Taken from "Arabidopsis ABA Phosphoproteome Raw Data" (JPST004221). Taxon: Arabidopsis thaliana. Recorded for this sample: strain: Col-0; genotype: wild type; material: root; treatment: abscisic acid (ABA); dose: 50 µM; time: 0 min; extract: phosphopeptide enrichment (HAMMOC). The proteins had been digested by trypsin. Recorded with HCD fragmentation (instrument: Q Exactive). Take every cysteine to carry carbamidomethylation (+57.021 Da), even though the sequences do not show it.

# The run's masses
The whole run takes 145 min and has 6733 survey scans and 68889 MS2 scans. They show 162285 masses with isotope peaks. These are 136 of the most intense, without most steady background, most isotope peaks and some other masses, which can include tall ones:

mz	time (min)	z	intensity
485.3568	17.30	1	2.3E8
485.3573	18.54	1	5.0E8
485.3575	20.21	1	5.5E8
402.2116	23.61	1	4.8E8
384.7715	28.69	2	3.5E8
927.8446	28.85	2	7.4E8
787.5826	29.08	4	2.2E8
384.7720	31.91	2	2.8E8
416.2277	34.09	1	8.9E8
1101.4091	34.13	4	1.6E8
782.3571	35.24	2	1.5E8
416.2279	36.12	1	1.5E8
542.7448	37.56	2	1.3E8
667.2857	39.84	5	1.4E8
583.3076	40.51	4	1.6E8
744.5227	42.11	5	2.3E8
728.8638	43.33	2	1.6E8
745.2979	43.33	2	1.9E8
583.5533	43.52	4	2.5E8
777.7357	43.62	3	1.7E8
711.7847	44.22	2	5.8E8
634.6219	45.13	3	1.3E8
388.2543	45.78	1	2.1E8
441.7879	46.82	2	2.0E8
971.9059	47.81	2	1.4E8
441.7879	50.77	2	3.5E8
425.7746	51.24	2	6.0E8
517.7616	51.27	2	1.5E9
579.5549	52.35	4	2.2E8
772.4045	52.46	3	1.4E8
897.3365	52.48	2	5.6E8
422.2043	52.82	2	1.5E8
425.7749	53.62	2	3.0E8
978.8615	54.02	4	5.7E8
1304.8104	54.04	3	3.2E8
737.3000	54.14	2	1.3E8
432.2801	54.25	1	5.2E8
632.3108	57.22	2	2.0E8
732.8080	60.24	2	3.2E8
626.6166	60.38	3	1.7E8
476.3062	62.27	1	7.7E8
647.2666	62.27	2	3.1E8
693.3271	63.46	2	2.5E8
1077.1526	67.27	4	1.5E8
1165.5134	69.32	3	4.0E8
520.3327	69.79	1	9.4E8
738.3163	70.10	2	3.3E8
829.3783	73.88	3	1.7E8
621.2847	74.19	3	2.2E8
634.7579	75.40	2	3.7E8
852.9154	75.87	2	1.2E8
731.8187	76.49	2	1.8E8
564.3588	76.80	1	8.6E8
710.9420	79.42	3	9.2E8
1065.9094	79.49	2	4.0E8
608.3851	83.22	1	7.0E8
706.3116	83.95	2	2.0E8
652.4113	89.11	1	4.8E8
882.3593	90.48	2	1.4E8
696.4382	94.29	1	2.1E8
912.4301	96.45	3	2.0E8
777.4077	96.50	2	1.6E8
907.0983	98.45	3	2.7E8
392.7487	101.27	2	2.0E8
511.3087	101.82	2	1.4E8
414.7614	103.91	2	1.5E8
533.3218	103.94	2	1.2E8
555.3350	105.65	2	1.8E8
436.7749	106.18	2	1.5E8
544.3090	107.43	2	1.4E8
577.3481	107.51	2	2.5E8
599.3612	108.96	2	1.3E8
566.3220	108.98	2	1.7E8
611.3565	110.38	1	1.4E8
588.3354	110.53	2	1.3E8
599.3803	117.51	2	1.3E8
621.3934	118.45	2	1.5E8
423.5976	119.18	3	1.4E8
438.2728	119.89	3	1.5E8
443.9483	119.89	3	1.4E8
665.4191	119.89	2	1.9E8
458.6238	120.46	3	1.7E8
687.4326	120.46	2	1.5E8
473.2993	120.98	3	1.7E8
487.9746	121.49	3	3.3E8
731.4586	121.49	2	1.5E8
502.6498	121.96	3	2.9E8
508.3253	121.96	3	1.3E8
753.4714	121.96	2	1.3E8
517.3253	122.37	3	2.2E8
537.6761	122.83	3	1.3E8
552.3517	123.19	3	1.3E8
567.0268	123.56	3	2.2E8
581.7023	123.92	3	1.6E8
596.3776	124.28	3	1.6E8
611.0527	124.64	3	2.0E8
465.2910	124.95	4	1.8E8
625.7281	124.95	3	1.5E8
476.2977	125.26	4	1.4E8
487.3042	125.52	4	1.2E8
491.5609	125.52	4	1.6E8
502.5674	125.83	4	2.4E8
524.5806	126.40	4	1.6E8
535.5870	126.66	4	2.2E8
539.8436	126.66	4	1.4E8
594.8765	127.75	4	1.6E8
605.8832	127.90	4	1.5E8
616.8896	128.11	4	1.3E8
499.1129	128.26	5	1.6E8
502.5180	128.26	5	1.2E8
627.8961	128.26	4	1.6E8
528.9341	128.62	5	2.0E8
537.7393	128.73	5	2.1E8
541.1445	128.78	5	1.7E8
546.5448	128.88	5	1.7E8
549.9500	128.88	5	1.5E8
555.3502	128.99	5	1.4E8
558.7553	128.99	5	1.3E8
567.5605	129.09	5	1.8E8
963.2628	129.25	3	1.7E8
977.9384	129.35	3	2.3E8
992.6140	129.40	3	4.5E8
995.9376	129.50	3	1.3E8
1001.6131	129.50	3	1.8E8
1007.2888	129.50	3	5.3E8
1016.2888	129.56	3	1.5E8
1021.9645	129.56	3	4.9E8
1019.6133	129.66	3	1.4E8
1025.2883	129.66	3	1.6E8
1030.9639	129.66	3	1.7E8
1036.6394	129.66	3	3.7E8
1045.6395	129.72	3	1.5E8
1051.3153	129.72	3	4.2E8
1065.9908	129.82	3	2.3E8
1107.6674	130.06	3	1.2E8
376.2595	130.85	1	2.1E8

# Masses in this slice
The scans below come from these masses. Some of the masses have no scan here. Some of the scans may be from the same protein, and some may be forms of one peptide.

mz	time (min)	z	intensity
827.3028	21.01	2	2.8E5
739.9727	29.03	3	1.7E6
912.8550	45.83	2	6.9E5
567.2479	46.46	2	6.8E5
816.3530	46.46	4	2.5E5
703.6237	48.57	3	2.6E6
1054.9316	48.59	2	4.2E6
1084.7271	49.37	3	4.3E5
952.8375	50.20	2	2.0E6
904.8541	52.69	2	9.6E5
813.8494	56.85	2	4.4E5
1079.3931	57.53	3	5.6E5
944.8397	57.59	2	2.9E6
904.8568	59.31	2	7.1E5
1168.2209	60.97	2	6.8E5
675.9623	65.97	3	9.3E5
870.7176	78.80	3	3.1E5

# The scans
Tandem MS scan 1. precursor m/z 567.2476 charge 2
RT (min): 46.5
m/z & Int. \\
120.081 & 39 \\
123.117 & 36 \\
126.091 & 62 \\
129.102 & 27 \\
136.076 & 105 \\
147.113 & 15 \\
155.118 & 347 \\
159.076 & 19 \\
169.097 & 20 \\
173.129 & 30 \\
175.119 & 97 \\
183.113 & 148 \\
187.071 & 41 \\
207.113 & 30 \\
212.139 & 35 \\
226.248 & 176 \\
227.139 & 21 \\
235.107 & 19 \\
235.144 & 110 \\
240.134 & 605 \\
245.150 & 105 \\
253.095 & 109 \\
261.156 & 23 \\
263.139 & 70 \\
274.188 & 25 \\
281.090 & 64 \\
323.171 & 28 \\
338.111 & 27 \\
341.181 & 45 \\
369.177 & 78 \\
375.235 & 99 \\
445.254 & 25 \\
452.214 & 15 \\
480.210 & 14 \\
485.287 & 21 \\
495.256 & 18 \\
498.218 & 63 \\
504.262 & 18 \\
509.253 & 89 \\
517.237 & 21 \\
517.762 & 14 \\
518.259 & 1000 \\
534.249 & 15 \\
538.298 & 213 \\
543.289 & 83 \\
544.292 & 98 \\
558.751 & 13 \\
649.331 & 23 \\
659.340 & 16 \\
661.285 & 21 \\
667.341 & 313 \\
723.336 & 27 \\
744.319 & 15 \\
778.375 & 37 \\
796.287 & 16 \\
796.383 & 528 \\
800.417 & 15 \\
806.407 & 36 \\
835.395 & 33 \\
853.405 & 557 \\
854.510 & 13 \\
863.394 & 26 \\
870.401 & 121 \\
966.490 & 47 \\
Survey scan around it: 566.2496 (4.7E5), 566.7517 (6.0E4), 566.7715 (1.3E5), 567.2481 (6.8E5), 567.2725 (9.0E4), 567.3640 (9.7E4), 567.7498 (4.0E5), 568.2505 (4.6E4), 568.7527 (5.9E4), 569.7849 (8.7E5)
Rank 1: S(ph)LGEEYTVR
Assignment confidence: almost certain, 99%
Alternatives: none
Assigned peaks:
175.119,y1 +R
274.188,y2 +V
375.235,y3 +T
538.298,y4 +Y
667.341,y5 +E
796.383,y6 +E
853.405,y7 +G
966.490,y8 +L
281.090,b2 +S(ph)L
338.111,b3 +G
649.331,y5-H2O
778.375,y6-H2O
835.395,y7-H2O
183.113,b2-H3PO4
240.134,b3-H3PO4
369.177,b4-H3PO4
498.218,b5-H3PO4
661.285,b6-H3PO4
253.095,a2
518.259,precursor-H3PO4^2
159.076,int GE-CO
187.071,int GE
136.076,immonium Y

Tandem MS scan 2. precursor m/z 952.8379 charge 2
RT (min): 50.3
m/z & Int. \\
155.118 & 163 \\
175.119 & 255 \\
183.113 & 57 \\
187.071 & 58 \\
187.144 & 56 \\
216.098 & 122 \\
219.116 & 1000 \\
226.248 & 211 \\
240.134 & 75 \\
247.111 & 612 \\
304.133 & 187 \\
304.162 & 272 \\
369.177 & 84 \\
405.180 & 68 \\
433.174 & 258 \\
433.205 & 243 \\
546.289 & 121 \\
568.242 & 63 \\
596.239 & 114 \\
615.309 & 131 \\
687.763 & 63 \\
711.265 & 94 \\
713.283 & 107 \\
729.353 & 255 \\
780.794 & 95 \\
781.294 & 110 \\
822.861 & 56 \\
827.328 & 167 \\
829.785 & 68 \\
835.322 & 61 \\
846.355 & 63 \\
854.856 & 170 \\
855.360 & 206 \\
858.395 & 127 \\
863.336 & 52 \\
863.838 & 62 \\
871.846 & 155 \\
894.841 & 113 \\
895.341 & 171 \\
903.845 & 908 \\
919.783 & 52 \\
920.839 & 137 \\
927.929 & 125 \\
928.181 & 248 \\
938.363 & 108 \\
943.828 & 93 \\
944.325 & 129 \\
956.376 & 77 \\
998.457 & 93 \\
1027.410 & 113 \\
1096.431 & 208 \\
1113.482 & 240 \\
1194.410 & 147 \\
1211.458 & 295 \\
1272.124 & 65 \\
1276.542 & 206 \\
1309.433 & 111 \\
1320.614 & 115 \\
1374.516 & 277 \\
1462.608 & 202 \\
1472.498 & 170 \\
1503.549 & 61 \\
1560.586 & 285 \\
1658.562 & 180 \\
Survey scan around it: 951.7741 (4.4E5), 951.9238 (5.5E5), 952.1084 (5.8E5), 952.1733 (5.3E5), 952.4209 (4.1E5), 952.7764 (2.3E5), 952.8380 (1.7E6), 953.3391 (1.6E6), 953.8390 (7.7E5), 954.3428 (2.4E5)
Rank 1: M(ox)VGEYDS(ph)AENS(ph)LEER
Assignment confidence: almost certain, 99%
Alternatives: none
Assigned peaks:
175.119,y1 +R
304.162,y2 +E
433.205,y3 +E
546.289,y4 +L
713.283,y5 +S(ph)
827.328,y6 +N
956.376,y7 +E
1027.410,y8 +A
1194.410,y9 +S(ph)
1309.433,y10 +D
1658.562,y13 +GEY
829.785,y13^2
247.111,b2 +M(ox)V
304.133,b3 +G
433.174,b4 +E
596.239,b5 +Y
711.265,b6 +D
615.309,y5-H3PO4
729.353,y6-H3PO4
858.395,y7-H3PO4
938.363,y7-H2O
1096.431,y9-H3PO4
1211.458,y10-H3PO4
687.763,y11-H3PO4^2
1560.586,y13-H3PO4
780.794,y13-H3PO4^2
183.113,b2-CH4SO
240.134,b3-CH4SO
369.177,b4-CH4SO
219.116,a2
405.180,a4
568.242,a5
903.845,precursor-H3PO4^2
920.839,precursor-CH4SO^2
943.828,precursor-H2O^2
944.325,precursor-NH3^2
187.071,int GE
781.294,y13-H3PO4^2 M+1

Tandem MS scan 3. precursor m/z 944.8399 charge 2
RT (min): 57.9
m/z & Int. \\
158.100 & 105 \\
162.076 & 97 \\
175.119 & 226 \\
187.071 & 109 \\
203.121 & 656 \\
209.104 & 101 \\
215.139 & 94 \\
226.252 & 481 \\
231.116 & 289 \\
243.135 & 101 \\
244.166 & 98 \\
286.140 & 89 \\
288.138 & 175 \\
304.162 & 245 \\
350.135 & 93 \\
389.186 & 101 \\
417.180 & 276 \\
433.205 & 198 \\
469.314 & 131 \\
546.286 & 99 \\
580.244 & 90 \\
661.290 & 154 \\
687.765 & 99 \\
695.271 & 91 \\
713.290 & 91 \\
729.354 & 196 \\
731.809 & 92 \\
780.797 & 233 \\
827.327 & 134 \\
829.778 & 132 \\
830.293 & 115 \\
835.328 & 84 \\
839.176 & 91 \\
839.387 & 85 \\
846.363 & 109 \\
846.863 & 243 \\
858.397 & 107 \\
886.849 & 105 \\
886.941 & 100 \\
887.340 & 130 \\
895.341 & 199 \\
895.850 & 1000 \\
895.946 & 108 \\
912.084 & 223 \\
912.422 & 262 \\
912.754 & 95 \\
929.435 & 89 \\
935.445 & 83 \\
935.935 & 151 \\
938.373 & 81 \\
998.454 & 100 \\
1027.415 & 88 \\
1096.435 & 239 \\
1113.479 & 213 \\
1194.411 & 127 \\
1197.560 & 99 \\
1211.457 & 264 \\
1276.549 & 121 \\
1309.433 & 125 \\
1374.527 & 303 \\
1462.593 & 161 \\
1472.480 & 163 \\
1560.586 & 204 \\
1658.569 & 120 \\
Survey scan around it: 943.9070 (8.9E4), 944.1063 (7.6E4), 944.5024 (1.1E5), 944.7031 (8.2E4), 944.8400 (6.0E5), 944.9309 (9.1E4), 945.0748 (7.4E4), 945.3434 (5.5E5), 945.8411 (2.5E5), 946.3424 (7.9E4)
Against scan 2, the neutral mass is about 16.00 Da lighter. The peaks in common include scan 2's y4, y5, y6, y8, y9, y10, y13 and y13^2. Moved by the same mass: that scan's b2 to 231.116, b3 to 288.138, b4 to 417.180, b5 to 580.244, b6 to 695.271.
Rank 1: MVGEYDS(ph)AENS(ph)LEER
Assignment confidence: almost certain, 99%
Alternatives: none
Assigned peaks:
175.119,y1 +R
304.162,y2 +E
433.205,y3 +E
546.286,y4 +L
713.290,y5 +S(ph)
827.327,y6 +N
1027.415,y8 +AE
1194.411,y9 +S(ph)
1309.433,y10 +D
1472.480,y11 +Y
1658.569,y13 +GE
829.778,y13^2
231.116,b2 +MV
288.138,b3 +G
417.180,b4 +E
580.244,b5 +Y
695.271,b6 +D
729.354,y6-H3PO4
858.397,y7-H3PO4
938.373,y7-H2O
929.435,y8-H3PO4
1096.435,y9-H3PO4
1211.457,y10-H3PO4
1374.527,y11-H3PO4
687.765,y11-H3PO4^2
1560.586,y13-H3PO4
780.797,y13-H3PO4^2
835.328,b8-H3PO4
203.121,a2
389.186,a4
895.850,precursor-H3PO4^2
187.071,int GE
215.139,int LE-CO
243.135,int LE
286.140,int VGE
350.135,int GEY

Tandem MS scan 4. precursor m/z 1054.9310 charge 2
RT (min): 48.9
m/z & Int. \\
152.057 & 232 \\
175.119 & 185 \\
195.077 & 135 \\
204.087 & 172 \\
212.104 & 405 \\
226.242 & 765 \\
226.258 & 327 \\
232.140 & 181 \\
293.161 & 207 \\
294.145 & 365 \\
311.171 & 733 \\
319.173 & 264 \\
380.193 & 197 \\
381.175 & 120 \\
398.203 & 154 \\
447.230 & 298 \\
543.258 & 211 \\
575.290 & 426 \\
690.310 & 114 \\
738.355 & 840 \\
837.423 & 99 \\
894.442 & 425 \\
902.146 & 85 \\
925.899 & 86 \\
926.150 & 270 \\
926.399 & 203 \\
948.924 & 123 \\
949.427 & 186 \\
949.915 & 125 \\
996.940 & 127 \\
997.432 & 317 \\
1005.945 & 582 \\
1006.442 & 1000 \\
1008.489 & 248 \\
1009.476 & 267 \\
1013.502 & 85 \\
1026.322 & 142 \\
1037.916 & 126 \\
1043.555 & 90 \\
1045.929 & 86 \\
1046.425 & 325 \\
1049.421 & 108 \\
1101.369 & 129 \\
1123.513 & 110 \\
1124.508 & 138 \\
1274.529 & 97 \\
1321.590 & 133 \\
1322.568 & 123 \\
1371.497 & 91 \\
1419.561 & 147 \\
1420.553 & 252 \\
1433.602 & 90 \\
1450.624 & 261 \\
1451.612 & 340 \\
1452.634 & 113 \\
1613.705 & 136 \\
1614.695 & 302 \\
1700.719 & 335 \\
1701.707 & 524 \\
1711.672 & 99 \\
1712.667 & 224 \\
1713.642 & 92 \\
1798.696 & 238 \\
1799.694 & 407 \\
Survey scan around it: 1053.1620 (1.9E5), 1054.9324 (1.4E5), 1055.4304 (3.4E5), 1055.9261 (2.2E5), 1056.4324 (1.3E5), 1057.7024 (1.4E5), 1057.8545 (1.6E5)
Rank 1: NPVSYES(ph)EDNGVYQQSGR
Assignment confidence: almost certain, 99%
Alternatives: none
Assigned peaks:
175.119,y1 +R
232.140,y2 +G
319.173,y3 +S
447.230,y4 +Q
575.290,y5 +Q
738.355,y6 +Y
837.423,y7 +V
894.442,y8 +G
1008.489,y9 +N
1123.513,y10 +D
1419.561,y12 +S(ph)E
1711.672,y14 +YE
1798.696,y15 +S
212.104,b2 +NP
311.171,b3 +V
398.203,b4 +S
690.310,b6 +YE
1101.369,b9 +S(ph)ED
1321.590,y12-H3PO4
1450.624,y13-H3PO4
1700.719,y15-H3PO4
948.924,y17-H3PO4^2
195.077,b2-NH3
293.161,b3-H2O
294.145,b3-NH3
380.193,b4-H2O
381.175,b4-NH3
543.258,b5-H2O
1005.945,precursor-H3PO4^2
1045.929,precursor-H2O^2
1046.425,precursor-NH3^2
949.427,y17-H3PO4^2 M+1
1006.442,precursor-H3PO4^2 M+1
1124.508,y10 M+1
1420.553,y12 M+1
1799.694,y15 M+1

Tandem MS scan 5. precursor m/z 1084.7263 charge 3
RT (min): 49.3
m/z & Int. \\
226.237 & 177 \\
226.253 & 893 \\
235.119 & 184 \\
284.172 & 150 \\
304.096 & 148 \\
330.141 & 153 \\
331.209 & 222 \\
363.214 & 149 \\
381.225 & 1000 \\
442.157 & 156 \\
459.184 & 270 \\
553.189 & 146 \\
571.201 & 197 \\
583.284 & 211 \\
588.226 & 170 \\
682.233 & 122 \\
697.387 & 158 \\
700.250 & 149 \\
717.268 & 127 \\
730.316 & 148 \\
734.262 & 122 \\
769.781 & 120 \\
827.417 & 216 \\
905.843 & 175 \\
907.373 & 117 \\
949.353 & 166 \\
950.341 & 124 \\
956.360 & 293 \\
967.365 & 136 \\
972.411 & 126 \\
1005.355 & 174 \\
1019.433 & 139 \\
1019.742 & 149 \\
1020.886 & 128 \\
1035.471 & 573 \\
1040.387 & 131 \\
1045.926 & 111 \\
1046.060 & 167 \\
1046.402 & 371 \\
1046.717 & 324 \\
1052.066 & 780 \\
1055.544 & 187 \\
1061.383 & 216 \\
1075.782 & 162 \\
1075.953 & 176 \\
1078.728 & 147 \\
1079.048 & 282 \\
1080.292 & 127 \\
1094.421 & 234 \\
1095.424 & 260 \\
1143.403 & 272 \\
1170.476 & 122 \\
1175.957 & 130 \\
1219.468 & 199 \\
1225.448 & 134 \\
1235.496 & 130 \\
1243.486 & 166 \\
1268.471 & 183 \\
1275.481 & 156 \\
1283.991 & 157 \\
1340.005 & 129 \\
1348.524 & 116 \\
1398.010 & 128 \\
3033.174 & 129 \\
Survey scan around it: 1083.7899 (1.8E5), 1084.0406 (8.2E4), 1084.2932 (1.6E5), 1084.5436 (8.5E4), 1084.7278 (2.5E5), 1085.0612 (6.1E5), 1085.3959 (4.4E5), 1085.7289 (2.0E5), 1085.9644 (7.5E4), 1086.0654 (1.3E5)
Rank 1: ASGNEEESYFETGNTASGDS(ph)S(ph)NQM(ox)SDPHK
Assignment confidence: more likely than not, 65%
Alternatives: ASGNEEESYFETGNTAS(ph)GDSS(ph)NQM(ox)SDPHK [less likely, 20%]; ASGNEEESYFETGNTAS(ph)GDS(ph)SNQM(ox)SDPHK [less likely, 10%]
Assigned peaks (best match):
284.172,y2 +HK
381.225,y3 +P
583.284,y5 +SD
730.316,y6 +M(ox)
972.411,y8 +NQ
1005.355,y18^2
1143.403,y20^2 +FE
330.141,b4
459.184,b5 +E
588.226,b6 +E
717.268,b7 +E
967.365,b9 +SY
1243.486,b11 +FE
363.214,y3-H2O
734.262,y13-H3PO4^2
769.781,y14-H3PO4^2
905.843,y17-H3PO4^2
956.360,y18-H3PO4^2
1020.886,y19-H3PO4^2
1094.421,y20-H3PO4^2
1175.957,y21-H3PO4^2
1219.468,y22-H3PO4^2
1283.991,y23-H3PO4^2
442.157,b5-NH3
571.201,b6-NH3
700.250,b7-NH3
949.353,b9-H2O
950.341,b9-NH3
1052.066,precursor-H3PO4^3
1078.728,precursor-H2O^3
1079.048,precursor-NH3^3
235.119,int PH

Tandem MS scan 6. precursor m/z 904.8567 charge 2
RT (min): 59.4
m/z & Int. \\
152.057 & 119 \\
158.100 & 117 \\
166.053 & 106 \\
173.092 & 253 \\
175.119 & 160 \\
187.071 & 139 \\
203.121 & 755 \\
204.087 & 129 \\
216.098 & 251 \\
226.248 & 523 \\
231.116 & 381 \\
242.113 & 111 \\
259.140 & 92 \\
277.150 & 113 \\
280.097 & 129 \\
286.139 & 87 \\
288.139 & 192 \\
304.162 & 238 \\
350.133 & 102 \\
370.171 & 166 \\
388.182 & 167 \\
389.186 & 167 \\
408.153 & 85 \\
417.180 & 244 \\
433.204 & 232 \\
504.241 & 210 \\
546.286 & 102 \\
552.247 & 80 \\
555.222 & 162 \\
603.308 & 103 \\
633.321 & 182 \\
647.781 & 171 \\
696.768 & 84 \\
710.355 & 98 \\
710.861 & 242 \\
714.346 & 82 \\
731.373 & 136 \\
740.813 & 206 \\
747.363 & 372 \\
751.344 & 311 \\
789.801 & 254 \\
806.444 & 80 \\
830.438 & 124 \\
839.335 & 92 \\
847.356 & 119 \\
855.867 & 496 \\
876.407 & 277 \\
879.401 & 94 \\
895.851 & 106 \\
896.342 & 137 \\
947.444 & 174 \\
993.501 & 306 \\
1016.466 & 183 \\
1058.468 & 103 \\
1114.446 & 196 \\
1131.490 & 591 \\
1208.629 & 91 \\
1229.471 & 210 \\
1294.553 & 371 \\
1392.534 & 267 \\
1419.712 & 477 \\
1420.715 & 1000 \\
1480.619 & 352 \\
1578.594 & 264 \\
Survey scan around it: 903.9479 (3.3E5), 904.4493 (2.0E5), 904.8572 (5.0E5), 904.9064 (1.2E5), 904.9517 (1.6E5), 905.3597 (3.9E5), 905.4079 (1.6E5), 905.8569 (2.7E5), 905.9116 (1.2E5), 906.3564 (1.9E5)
Relative to scan 3, the neutral mass is about 79.97 Da lighter. Shared peaks include that scan's b2, b3, b4, y1, y2, y3 and y4. Shifted by that mass: scan 3's y5 to 633.321, y6 to 747.363, y8 to 947.444, y9 to 1114.446, y10 to 1229.471.
Rank 1: MVGEYDS(ph)AENSLEER
Assignment confidence: almost certain, 99%
Alternatives: none
Assigned peaks:
175.119,y1 +R
304.162,y2 +E
433.204,y3 +E
546.286,y4 +L
633.321,y5 +S
747.363,y6 +N
876.407,y7 +E
947.444,y8 +A
1114.446,y9 +S(ph)
1229.471,y10 +D
1392.534,y11 +Y
696.768,y11^2
1578.594,y13 +GE
789.801,y13^2
839.335,y14^2 +V
231.116,b2 +MV
288.139,b3 +G
417.180,b4 +E
1016.466,y9-H3PO4
1131.490,y10-H3PO4
1294.553,y11-H3PO4
647.781,y11-H3PO4^2
1480.619,y13-H3PO4
740.813,y13-H3PO4^2
203.121,a2
389.186,a4
855.867,precursor-H3PO4^2
895.851,precursor-H2O^2
896.342,precursor-NH3^2
187.071,int GE
286.139,int VGE
350.133,int GEY

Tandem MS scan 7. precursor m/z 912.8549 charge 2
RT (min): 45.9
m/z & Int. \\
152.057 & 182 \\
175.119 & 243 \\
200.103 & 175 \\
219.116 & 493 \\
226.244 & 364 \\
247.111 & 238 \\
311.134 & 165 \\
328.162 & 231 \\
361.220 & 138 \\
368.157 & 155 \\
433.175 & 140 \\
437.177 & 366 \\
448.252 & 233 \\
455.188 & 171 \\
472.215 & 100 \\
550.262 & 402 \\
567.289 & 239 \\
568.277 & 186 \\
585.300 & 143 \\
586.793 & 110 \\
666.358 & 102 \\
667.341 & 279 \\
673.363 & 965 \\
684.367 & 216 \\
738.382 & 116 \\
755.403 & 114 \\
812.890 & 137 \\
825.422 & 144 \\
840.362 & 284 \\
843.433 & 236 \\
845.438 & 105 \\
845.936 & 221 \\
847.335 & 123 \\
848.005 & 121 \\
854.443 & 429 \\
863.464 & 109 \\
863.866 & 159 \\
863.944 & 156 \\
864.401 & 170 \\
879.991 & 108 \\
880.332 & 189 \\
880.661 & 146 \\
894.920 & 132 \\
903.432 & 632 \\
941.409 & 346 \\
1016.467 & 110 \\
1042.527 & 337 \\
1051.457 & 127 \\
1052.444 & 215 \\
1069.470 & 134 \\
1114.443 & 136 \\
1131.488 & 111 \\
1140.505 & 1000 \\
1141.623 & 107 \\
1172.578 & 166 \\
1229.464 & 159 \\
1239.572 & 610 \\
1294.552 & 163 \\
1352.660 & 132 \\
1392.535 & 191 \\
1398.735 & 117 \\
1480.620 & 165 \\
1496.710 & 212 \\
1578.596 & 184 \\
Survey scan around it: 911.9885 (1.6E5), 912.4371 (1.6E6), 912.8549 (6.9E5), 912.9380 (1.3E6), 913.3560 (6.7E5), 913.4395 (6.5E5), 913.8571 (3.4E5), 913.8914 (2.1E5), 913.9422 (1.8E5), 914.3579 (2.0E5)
Against scan 2, this peptide measures about 79.97 Da lighter. Shared peaks include scan 2's b2, b4 and y1. Moved by the same mass: that scan's y9 to 1114.443, y10 to 1229.464, y13 to 1578.596.
Rank 1: M(ox)VGEYDSAENS(ph)LEER
Assignment confidence: more likely than not, 65%
Alternatives: M(ox)VGEYDS(ph)AENSLEER [less likely, 20%]
Assigned peaks (best match):
175.119,y1 +R
1114.443,y9
1229.464,y10 +D
1392.535,y11 +Y
1578.596,y13 +GE
247.111,b2 +M(ox)V
433.175,b4 +GE
1016.467,y9-H3PO4
1131.488,y10-H3PO4
1294.552,y11-H3PO4
1480.620,y13-H3PO4
219.116,a2
863.866,precursor-H3PO4^2

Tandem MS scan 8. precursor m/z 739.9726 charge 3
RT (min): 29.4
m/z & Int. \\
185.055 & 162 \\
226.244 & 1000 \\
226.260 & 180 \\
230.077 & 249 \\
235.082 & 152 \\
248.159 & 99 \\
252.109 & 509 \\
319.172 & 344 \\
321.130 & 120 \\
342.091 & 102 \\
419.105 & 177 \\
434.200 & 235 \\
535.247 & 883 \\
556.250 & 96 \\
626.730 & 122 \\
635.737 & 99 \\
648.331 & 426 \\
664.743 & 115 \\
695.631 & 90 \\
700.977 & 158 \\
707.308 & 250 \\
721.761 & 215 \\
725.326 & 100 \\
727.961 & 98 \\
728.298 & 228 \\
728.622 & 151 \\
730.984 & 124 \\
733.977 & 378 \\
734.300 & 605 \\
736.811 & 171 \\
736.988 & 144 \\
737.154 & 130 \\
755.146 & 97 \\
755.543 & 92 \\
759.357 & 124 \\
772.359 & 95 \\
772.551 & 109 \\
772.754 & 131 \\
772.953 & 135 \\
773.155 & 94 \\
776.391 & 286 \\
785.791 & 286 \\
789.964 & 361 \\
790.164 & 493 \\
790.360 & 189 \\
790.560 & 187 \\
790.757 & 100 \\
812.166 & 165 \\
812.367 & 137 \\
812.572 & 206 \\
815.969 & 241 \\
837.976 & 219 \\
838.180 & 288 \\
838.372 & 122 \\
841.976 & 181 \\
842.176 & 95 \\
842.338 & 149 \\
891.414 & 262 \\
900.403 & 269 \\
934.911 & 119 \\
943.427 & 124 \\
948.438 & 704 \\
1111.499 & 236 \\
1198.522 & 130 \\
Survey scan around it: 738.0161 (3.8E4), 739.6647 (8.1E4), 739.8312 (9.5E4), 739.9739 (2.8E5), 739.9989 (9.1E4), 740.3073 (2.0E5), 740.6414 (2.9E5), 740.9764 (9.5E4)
Rank 1: NHS(ph)PSKDSSSYGDQITDSGR
Assignment confidence: almost certain, 99%
Alternatives: none
Assigned peaks:
319.172,y3 +SGR
434.200,y4 +D
535.247,y5 +T
648.331,y6 +I
776.391,y7 +Q
891.414,y8 +D
948.438,y9 +G
1111.499,y10 +Y
556.250,y10^2
1198.522,y11 +S
900.403,y17^2
252.109,b2 +NH
419.105,b3 +S(ph)
635.737,b11^2
721.761,b13^2 +GD
785.791,b14^2 +Q
842.338,b15^2 +I
759.357,y7-NH3
934.911,y18-H3PO4^2
235.082,b2-NH3
321.130,b3-H3PO4
626.730,b11-H2O^2
736.811,b14-H3PO4^2
707.308,precursor-H3PO4^3
733.977,precursor-H2O^3
734.300,precursor-NH3^3

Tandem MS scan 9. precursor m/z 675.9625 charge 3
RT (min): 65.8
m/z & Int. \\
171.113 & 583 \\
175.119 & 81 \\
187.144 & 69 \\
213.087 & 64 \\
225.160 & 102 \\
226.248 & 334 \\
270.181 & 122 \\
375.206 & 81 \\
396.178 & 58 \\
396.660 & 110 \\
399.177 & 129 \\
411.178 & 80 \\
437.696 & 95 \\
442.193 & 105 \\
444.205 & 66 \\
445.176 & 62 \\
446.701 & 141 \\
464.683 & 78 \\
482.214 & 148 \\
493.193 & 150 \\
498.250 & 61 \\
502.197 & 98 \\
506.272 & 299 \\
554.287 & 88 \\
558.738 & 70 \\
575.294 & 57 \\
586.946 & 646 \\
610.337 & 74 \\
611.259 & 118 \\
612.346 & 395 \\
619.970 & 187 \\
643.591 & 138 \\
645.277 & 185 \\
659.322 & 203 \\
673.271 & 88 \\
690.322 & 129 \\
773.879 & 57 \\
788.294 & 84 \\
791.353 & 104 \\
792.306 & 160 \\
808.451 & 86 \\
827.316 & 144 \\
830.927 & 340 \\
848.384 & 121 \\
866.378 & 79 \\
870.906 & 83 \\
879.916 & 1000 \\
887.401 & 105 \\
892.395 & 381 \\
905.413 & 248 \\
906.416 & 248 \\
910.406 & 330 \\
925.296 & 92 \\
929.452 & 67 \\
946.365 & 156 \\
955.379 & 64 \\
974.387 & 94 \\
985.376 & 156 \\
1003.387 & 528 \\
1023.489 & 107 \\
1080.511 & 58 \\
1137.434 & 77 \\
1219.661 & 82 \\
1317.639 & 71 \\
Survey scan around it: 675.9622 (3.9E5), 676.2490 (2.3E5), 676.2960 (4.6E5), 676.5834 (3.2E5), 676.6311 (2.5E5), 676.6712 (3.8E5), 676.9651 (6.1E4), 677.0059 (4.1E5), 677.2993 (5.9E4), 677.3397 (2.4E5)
Rank 1: FNHPDPTTIGGTDS(ph)PSFR
Assignment confidence: almost certain, 98%
Alternatives: none
Assigned peaks:
175.119,y1 +R
506.272,y4 +PSF
673.271,y5 +S(ph)
788.294,y6 +D
445.176,y7^2 +T
946.365,y8 +G
1003.387,y9 +G
502.197,y9^2
558.738,y10^2 +I
399.177,b3 +FNH
611.259,b5 +PD
910.406,b8 +PTT
1023.489,b9 +I
1080.511,b10 +G
575.294,y5-H3PO4
690.322,y6-H3PO4
848.384,y8-H3PO4
464.683,y8-H2O^2
905.413,y9-H3PO4
985.376,y9-H2O
493.193,y9-H2O^2
1317.639,y13-H3PO4
659.322,y13-H3PO4^2
791.353,b7-H2O
396.178,b7-H2O^2
892.395,b8-H2O
446.701,b8-H2O^2
906.416,y9-H3PO4 M+1

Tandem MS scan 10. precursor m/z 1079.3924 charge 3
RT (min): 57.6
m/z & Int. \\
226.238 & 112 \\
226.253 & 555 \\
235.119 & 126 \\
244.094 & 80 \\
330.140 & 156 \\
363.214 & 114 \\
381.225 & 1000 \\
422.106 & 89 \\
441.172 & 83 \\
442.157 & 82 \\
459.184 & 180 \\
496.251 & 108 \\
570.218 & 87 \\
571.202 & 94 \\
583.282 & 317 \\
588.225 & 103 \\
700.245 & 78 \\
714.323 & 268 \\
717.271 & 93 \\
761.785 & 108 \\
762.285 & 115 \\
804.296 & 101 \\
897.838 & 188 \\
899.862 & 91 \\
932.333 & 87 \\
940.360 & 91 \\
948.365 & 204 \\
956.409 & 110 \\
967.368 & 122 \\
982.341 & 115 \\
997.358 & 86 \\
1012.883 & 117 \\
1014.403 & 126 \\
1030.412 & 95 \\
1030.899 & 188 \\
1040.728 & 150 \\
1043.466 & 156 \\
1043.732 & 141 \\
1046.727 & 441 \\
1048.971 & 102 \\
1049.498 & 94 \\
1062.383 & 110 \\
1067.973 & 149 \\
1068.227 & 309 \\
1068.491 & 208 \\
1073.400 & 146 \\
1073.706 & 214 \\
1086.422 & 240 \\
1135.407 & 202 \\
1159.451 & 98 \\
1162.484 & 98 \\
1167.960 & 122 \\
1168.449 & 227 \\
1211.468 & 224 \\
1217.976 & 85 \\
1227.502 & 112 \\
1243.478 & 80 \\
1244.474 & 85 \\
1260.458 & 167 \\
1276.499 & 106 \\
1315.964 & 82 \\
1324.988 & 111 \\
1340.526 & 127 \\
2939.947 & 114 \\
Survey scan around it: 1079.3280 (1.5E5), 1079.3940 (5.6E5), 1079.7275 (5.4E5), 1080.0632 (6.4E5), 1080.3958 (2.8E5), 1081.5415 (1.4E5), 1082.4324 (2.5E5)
Rank 1: ASGNEEESYFETGNTAS(ph)GDS(ph)SNQMSDPHK
Assignment confidence: highly likely, 85%
Alternatives: ASGNEEESYFETGNTAS(ph)GDSS(ph)NQMSDPHK [less likely, 10%]
Assigned peaks (best match):
381.225,y3 +PHK
496.251,y4 +D
583.282,y5 +S
714.323,y6 +M
1043.466,y9 +SNQ
997.358,y18^2
1135.407,y20^2 +FE
1260.458,y22^2 +SY
1324.988,y23^2 +E
330.140,b4
459.184,b5 +E
588.225,b6 +E
717.271,b7 +E
804.296,b8 +S
967.368,b9 +Y
1243.478,b11 +FE
363.214,y3-H2O
1227.502,y11-H3PO4
761.785,y14-H3PO4^2
897.838,y17-H3PO4^2
948.365,y18-H3PO4^2
1012.883,y19-H3PO4^2
1086.422,y20-H3PO4^2
1167.960,y21-H3PO4^2
1211.468,y22-H3PO4^2
1315.964,y23-H2O^2
1340.526,y24-H3PO4^2
441.172,b5-H2O
442.157,b5-NH3
570.218,b6-H2O
571.202,b6-NH3
700.245,b7-NH3
1046.727,precursor-H3PO4^3
1073.400,precursor-H2O^3
1073.706,precursor-NH3^3
235.119,int PH
244.094,int NE
762.285,y14-H3PO4^2 M+1
1244.474,b11 M+1

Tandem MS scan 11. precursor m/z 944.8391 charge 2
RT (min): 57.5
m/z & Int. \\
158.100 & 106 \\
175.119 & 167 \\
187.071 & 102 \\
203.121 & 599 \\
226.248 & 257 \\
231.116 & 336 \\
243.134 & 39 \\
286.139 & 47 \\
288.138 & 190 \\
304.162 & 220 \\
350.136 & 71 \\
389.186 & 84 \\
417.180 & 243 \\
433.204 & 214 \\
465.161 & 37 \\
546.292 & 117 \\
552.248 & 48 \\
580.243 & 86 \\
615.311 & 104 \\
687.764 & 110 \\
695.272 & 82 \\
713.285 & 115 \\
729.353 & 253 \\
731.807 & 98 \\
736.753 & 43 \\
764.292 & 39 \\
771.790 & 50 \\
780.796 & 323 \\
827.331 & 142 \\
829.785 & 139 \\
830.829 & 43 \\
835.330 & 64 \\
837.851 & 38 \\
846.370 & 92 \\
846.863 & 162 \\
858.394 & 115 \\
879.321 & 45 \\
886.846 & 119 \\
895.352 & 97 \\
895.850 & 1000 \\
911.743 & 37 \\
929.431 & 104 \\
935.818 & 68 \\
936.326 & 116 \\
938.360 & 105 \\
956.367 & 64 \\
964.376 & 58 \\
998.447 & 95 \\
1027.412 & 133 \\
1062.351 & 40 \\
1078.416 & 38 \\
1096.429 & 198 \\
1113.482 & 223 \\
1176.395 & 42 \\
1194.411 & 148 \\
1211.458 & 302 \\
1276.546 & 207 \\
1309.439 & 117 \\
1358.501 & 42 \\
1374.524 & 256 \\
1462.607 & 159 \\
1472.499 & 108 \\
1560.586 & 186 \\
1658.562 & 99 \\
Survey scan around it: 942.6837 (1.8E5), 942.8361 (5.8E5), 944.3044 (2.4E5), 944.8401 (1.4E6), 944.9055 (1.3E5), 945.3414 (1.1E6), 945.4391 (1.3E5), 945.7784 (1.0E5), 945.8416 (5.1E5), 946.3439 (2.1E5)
Same precursor as scan 3 and at about the same time. Shared peaks include scan 3's y5, y6, y8, y9, y10, y11, y13 and y13^2.
Rank 1: MVGEYDS(ph)AENS(ph)LEER
Assignment confidence: almost certain, 99%
Alternatives: none
Assigned peaks:
175.119,y1 +R
304.162,y2 +E
433.204,y3 +E
546.292,y4 +L
713.285,y5 +S(ph)
827.331,y6 +N
956.367,y7 +E
1027.412,y8 +A
1194.411,y9 +S(ph)
1309.439,y10 +D
1472.499,y11 +Y
736.753,y11^2
1658.562,y13 +GE
829.785,y13^2
879.321,y14^2 +V
231.116,b2 +MV
288.138,b3 +G
417.180,b4 +E
580.243,b5 +Y
695.272,b6 +D
1062.351,b9 +S(ph)AE
1176.395,b10 +N
615.311,y5-H3PO4
729.353,y6-H3PO4
858.394,y7-H3PO4
938.360,y7-H2O
929.431,y8-H3PO4
1096.429,y9-H3PO4
1211.458,y10-H3PO4
1374.524,y11-H3PO4
687.764,y11-H3PO4^2
1560.586,y13-H3PO4
780.796,y13-H3PO4^2
764.292,b7-H3PO4
835.330,b8-H3PO4
964.376,b9-H3PO4
1078.416,b10-H3PO4
1358.501,b12-H3PO4
203.121,a2
389.186,a4
552.248,a5
895.850,precursor-H3PO4^2
936.326,precursor-NH3^2
187.071,int GE
243.134,int LE
286.139,int VGE
350.136,int GEY
465.161,int GEYD

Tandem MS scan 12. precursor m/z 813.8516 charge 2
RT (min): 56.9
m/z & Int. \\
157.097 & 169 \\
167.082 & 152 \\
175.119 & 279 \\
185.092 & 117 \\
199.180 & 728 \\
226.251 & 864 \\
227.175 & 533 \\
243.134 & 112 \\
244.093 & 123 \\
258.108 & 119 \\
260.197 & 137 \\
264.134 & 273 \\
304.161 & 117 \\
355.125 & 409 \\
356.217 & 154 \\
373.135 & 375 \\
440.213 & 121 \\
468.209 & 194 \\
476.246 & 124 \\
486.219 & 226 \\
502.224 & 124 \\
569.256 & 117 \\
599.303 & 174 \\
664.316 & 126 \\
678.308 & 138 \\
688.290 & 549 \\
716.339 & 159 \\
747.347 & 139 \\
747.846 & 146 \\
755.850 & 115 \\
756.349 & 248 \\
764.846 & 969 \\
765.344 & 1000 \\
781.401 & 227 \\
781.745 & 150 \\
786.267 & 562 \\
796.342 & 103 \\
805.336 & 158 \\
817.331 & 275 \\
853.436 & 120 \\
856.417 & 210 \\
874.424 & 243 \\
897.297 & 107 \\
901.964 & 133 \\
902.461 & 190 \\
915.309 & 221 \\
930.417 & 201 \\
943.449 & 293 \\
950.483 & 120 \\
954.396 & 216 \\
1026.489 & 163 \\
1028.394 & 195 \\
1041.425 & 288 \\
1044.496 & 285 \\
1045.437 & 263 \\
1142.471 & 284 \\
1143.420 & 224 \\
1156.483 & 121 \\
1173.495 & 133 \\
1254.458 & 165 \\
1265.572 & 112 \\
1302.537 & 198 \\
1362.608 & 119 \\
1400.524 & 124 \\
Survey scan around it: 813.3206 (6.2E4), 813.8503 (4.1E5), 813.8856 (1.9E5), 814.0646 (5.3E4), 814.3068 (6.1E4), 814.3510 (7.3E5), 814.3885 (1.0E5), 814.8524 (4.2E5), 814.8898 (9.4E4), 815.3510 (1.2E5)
Rank 1: LLEQDLEGEES(ph)ER
Assignment confidence: almost certain, 99%
Alternatives: none
Assigned peaks:
175.119,y1 +R
304.161,y2 +E
786.267,y6
915.309,y7 +E
1028.394,y8 +L
1143.420,y9 +D
1400.524,y11 +EQ
227.175,b2 +LL
356.217,b3 +E
599.303,b5 +QD
502.224,y4-H3PO4
688.290,y6-H3PO4
817.331,y7-H3PO4
897.297,y7-H2O
930.417,y8-H3PO4
1045.437,y9-H3PO4
1173.495,y10-H3PO4
1254.458,y10-NH3
1302.537,y11-H3PO4
199.180,a2
805.336,precursor-NH3^2
243.134,int LE
244.093,int QD
258.108,int EQ
355.125,int EQD-H2O
373.135,int EQD
486.219,int LEQD

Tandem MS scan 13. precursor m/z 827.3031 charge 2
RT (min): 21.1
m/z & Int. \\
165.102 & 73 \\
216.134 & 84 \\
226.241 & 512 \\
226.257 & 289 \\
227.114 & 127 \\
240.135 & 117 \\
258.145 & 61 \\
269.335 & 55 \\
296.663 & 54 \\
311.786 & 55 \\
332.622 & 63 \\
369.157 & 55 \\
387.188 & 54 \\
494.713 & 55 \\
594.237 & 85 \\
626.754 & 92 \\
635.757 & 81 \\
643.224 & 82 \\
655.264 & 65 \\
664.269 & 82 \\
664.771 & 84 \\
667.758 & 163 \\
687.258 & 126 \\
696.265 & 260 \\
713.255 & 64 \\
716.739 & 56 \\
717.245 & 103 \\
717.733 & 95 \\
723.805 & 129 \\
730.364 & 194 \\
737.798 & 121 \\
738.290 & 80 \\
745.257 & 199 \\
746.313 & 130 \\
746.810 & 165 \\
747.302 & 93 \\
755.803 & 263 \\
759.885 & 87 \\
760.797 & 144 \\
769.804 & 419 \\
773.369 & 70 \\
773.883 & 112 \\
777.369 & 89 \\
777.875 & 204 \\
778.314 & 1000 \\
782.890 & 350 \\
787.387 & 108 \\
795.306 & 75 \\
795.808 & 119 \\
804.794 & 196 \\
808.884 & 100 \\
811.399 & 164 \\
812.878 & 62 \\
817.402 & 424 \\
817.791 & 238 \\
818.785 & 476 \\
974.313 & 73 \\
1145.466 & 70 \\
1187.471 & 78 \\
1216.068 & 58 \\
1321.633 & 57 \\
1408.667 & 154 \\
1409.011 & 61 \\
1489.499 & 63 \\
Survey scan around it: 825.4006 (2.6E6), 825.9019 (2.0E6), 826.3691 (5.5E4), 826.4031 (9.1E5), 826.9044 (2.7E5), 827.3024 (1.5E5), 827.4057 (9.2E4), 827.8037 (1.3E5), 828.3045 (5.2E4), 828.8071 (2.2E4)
Rank 1: unknown

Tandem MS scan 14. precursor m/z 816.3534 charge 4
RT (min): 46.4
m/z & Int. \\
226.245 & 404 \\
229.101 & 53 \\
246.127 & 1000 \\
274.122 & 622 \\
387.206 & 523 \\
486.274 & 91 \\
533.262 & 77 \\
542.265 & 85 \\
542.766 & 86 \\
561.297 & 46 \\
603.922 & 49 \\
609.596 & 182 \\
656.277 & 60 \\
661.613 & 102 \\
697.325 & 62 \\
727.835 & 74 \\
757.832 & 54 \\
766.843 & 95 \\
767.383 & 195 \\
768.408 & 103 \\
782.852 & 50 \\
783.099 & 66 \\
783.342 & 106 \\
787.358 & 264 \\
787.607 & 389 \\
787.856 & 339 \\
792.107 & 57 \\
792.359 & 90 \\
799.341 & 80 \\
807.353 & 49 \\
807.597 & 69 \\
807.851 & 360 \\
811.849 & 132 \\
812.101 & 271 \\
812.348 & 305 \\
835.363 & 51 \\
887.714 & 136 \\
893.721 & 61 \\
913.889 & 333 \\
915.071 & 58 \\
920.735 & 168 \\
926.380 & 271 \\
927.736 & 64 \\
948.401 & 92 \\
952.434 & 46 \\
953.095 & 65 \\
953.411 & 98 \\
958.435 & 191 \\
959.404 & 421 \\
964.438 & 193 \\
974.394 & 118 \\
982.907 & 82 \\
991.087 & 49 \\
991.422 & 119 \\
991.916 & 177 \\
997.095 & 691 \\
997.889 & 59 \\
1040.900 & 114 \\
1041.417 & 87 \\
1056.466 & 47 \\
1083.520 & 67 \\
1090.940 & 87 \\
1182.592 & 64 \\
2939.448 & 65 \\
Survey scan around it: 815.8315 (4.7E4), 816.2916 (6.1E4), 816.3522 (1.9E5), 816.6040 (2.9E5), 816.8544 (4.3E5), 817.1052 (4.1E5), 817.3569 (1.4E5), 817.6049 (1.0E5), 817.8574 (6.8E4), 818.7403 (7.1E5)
Rank 1: CLLVGTHSSQVSS(ph)PDCGNNINHEDREEK
Assignment confidence: highly likely, 90%
Alternatives: none
Assigned peaks:
561.297,y4
1056.466,y8
727.835,y12^2
807.851,y13^2 +C
913.889,y15^2 +PD
609.596,y15^3
1040.900,y17^2 +SS(ph)
926.380,y24^3
959.404,y25^3 +V
997.095,y26^3 +L
274.122,b2 +CL
387.206,b3 +L
486.274,b4 +V
1083.520,b10
542.265,b10^2
1182.592,b11 +V
953.411,b25^3
787.358,y6-H2O
799.341,y13-NH3^2
948.401,y16-H3PO4^2
991.916,y17-H3PO4^2
533.262,b10-H2O^2
246.127,a2
811.849,precursor-H2O^4
812.101,precursor-NH3^4
542.766,b10^2 M+1
812.348,precursor-NH3^4 M+1

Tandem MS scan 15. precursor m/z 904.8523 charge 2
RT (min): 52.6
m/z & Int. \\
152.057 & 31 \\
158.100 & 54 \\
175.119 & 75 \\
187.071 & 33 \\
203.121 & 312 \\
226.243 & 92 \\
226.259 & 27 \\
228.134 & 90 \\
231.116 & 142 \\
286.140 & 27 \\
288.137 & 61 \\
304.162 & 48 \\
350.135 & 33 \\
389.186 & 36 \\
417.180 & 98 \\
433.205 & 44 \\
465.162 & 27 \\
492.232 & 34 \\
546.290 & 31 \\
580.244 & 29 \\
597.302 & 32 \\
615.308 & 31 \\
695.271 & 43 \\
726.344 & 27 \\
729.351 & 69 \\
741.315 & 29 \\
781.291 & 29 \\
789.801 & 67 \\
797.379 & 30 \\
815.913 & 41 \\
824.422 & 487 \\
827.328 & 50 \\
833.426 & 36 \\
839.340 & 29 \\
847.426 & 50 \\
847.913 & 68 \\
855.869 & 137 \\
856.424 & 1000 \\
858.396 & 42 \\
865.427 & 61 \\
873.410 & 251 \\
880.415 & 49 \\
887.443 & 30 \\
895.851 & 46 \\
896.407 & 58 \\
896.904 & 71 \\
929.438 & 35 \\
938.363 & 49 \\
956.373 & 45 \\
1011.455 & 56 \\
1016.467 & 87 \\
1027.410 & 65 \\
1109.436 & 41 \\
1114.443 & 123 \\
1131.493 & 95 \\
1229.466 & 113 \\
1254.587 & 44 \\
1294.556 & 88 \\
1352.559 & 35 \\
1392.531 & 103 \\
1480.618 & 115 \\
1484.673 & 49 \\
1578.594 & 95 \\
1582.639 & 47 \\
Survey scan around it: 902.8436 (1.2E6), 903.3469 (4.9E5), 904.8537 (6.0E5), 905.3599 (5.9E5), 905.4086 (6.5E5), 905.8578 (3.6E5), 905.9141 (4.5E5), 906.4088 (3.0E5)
The same precursor as scan 6, but 7 min earlier. A modification may sit on another residue here, which would move the fragments between the two sites. Shared peaks include scan 6's y3, y4, y9, y10, y11, y13, y13^2 and y14^2.
Rank 1: MVGEYDSAENS(ph)LEER
Assignment confidence: highly likely, 90%
Alternatives: none
Assigned peaks:
175.119,y1 +R
304.162,y2 +E
433.205,y3 +E
546.290,y4 +L
827.328,y6 +NS(ph)
956.373,y7 +E
1027.410,y8 +A
1114.443,y9 +S
1229.466,y10 +D
1392.531,y11 +Y
1578.594,y13 +GE
789.801,y13^2
839.340,y14^2 +V
231.116,b2 +MV
288.137,b3 +G
417.180,b4 +E
580.244,b5 +Y
695.271,b6 +D
615.308,y5-H3PO4
729.351,y6-H3PO4
858.396,y7-H3PO4
938.363,y7-H2O
929.438,y8-H3PO4
1016.467,y9-H3PO4
1131.493,y10-H3PO4
1294.556,y11-H3PO4
1480.618,y13-H3PO4
781.291,y13-NH3^2
203.121,a2
389.186,a4
855.869,precursor-H3PO4^2
895.851,precursor-H2O^2
187.071,int GE
286.140,int VGE
350.135,int GEY
465.162,int GEYD

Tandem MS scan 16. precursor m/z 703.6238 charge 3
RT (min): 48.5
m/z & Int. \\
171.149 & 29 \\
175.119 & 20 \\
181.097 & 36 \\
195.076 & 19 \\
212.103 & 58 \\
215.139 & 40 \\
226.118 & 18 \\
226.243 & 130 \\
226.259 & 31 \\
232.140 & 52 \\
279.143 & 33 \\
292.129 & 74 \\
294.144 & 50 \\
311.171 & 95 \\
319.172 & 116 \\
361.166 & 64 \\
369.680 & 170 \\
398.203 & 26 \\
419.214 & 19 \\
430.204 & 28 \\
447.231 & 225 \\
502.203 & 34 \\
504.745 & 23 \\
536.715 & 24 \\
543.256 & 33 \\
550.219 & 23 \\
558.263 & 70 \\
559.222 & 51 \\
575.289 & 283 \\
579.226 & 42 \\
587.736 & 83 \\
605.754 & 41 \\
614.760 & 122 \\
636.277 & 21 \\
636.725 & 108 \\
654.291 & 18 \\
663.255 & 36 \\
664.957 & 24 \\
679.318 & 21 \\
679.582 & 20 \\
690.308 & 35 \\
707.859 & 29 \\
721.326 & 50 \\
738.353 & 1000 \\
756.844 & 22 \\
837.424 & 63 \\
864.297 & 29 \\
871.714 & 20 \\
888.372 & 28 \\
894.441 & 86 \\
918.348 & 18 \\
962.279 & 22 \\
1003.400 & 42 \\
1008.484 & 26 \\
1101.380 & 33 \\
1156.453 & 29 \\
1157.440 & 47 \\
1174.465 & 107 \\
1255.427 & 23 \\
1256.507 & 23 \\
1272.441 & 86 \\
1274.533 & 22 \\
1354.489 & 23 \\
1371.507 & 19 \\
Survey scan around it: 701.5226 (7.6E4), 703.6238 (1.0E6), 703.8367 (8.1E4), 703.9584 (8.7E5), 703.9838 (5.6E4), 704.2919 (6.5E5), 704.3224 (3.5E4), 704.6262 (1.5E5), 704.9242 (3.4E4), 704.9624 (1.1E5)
Same neutral mass as scan 4, in a different charge state and at about the same time. Recurring here: scan 4's y2, y3, y4, y5, y6, y7, y8 and y9.
Rank 1: NPVSYES(ph)EDNGVYQQSGR
Assignment confidence: almost certain, 98%
Alternatives: none
Assigned peaks:
175.119,y1 +R
232.140,y2 +G
319.172,y3 +S
447.231,y4 +Q
575.289,y5 +Q
738.353,y6 +Y
369.680,y6^2
837.424,y7 +V
419.214,y7^2
894.441,y8 +G
1008.484,y9 +N
504.745,y9^2
212.103,b2 +NP
311.171,b3 +V
398.203,b4 +S
690.308,b6 +YE
1101.380,b9 +S(ph)ED
1272.441,b11 +NG
1371.507,b12 +V
430.204,y4-NH3
558.263,y5-NH3
279.143,y5-H2O^2
721.326,y6-NH3
361.166,y6-NH3^2
195.076,b2-NH3
294.144,b3-NH3
543.256,b5-H2O
888.372,b8-H3PO4
1003.400,b9-H3PO4
1174.465,b11-H3PO4
1354.489,b12-NH3
292.129,int YQ

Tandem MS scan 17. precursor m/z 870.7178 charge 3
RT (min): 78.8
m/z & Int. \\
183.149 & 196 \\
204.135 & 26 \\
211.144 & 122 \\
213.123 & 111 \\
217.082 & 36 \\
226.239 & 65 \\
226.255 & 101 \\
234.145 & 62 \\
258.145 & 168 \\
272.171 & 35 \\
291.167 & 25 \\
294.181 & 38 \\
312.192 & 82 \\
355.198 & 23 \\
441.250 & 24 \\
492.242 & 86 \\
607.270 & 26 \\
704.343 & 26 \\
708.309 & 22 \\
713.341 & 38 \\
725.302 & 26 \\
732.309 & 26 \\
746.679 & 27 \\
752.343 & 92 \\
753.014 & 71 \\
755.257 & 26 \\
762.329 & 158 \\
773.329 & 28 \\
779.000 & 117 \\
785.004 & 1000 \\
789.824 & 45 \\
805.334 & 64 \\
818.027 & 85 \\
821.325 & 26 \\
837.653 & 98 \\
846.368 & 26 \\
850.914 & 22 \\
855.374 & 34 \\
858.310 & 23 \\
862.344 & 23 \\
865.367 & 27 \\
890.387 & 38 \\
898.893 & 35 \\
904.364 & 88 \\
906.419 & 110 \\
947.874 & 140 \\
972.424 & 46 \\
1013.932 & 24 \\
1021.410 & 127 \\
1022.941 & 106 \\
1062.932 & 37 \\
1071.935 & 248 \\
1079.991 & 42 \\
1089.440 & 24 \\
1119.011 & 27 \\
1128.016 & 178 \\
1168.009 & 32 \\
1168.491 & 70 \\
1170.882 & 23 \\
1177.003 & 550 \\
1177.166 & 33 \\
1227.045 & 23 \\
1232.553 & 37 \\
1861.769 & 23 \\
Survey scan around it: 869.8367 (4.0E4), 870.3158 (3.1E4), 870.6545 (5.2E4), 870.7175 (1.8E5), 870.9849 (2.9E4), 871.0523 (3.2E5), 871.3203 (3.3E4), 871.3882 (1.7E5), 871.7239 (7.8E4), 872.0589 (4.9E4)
Rank 1: SAVPLTFSGGDDFSRS(ph)PTTDSNSGK
Assignment confidence: more likely than not, 80%
Alternatives: SAVPLTFSGGDDFS(ph)RSPTTDSNSGK [less likely, 20%]
Assigned peaks (best match):
204.135,y2 +GK
291.167,y3 +S
492.242,y5 +SN
607.270,y6 +D
906.419,y9 +PTT
732.309,y13^2
789.824,y14^2 +D
904.364,y17^2 +GGD
947.874,y18^2 +S
1021.410,y19^2 +F
1071.935,y20^2 +T
1177.003,y22^2 +PL
785.004,y22^3
818.027,y23^3 +V
258.145,b3 +SAV
355.198,b4 +P
855.374,y17-H3PO4^2
898.893,y18-H3PO4^2
972.424,y19-H3PO4^2
1022.941,y20-H3PO4^2
1062.932,y20-H2O^2
1128.016,y22-H3PO4^2
1168.491,y22-NH3^2
183.149,int PL-CO
211.144,int PL
217.082,int TD
294.181,int PLT-H2O
312.192,int PLT

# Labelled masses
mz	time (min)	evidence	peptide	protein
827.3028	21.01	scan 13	unassigned	-
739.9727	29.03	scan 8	NHS(ph)PSKDSSSYGDQITDSGR	hypothetical protein (A0A7G2FEF9)
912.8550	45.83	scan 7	M(ox)VGEYDSAENS(ph)LEER (site uncertain)	hypothetical protein (A0A7G2EW72)
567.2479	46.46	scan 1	S(ph)LGEEYTVR	hypothetical protein (A0A7G2EW72)
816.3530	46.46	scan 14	CLLVGTHSSQVSS(ph)PDCGNNINHEDREEK	hypothetical protein (A0A7G2FEF9)
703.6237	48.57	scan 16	NPVSYES(ph)EDNGVYQQSGR	hypothetical protein (A0A7G2EW72)
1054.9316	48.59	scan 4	NPVSYES(ph)EDNGVYQQSGR	hypothetical protein (A0A7G2EW72)
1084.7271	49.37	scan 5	ASGNEEESYFETGNTASGDS(ph)S(ph)NQM(ox)SDPHK (site uncertain)	hypothetical protein (A0A7G2EW72)
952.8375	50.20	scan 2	M(ox)VGEYDS(ph)AENS(ph)LEER	hypothetical protein (A0A7G2EW72)
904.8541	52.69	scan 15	MVGEYDSAENS(ph)LEER	hypothetical protein (A0A7G2EW72)
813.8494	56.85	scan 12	LLEQDLEGEES(ph)ER	hypothetical protein (A0A7G2EW72)
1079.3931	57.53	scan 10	ASGNEEESYFETGNTAS(ph)GDS(ph)SNQMSDPHK (site uncertain)	hypothetical protein (A0A7G2EW72)
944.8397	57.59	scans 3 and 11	MVGEYDS(ph)AENS(ph)LEER	hypothetical protein (A0A7G2EW72)
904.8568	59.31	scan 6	MVGEYDS(ph)AENSLEER	hypothetical protein (A0A7G2EW72)
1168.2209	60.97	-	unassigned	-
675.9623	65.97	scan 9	FNHPDPTTIGGTDS(ph)PSFR	hypothetical protein (A0A7G2EW72)
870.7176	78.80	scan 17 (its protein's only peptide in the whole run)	SAVPLTFSGGDDFSRS(ph)PTTDSNSGK (site uncertain)	IRK (rests on one peptide)

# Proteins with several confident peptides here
- Scans 1, 2, 3, 4, 5, 6, 7, 9, 10, 11, 12, 15 and 16: 6 peptides of hypothetical protein (AT9943_LOCUS13066, A0A7G2EW72). These scans cover residues 1568-1580, 1655-1683, 1704-1712, 1757-1774, 1785-1799 and 2224-2241 of its 2445 residues.
- Scans 8 and 14: 2 peptides of hypothetical protein (AT9943_LOCUS19082, A0A7G2FEF9). These scans cover residues 459-506 of its 1674 residues.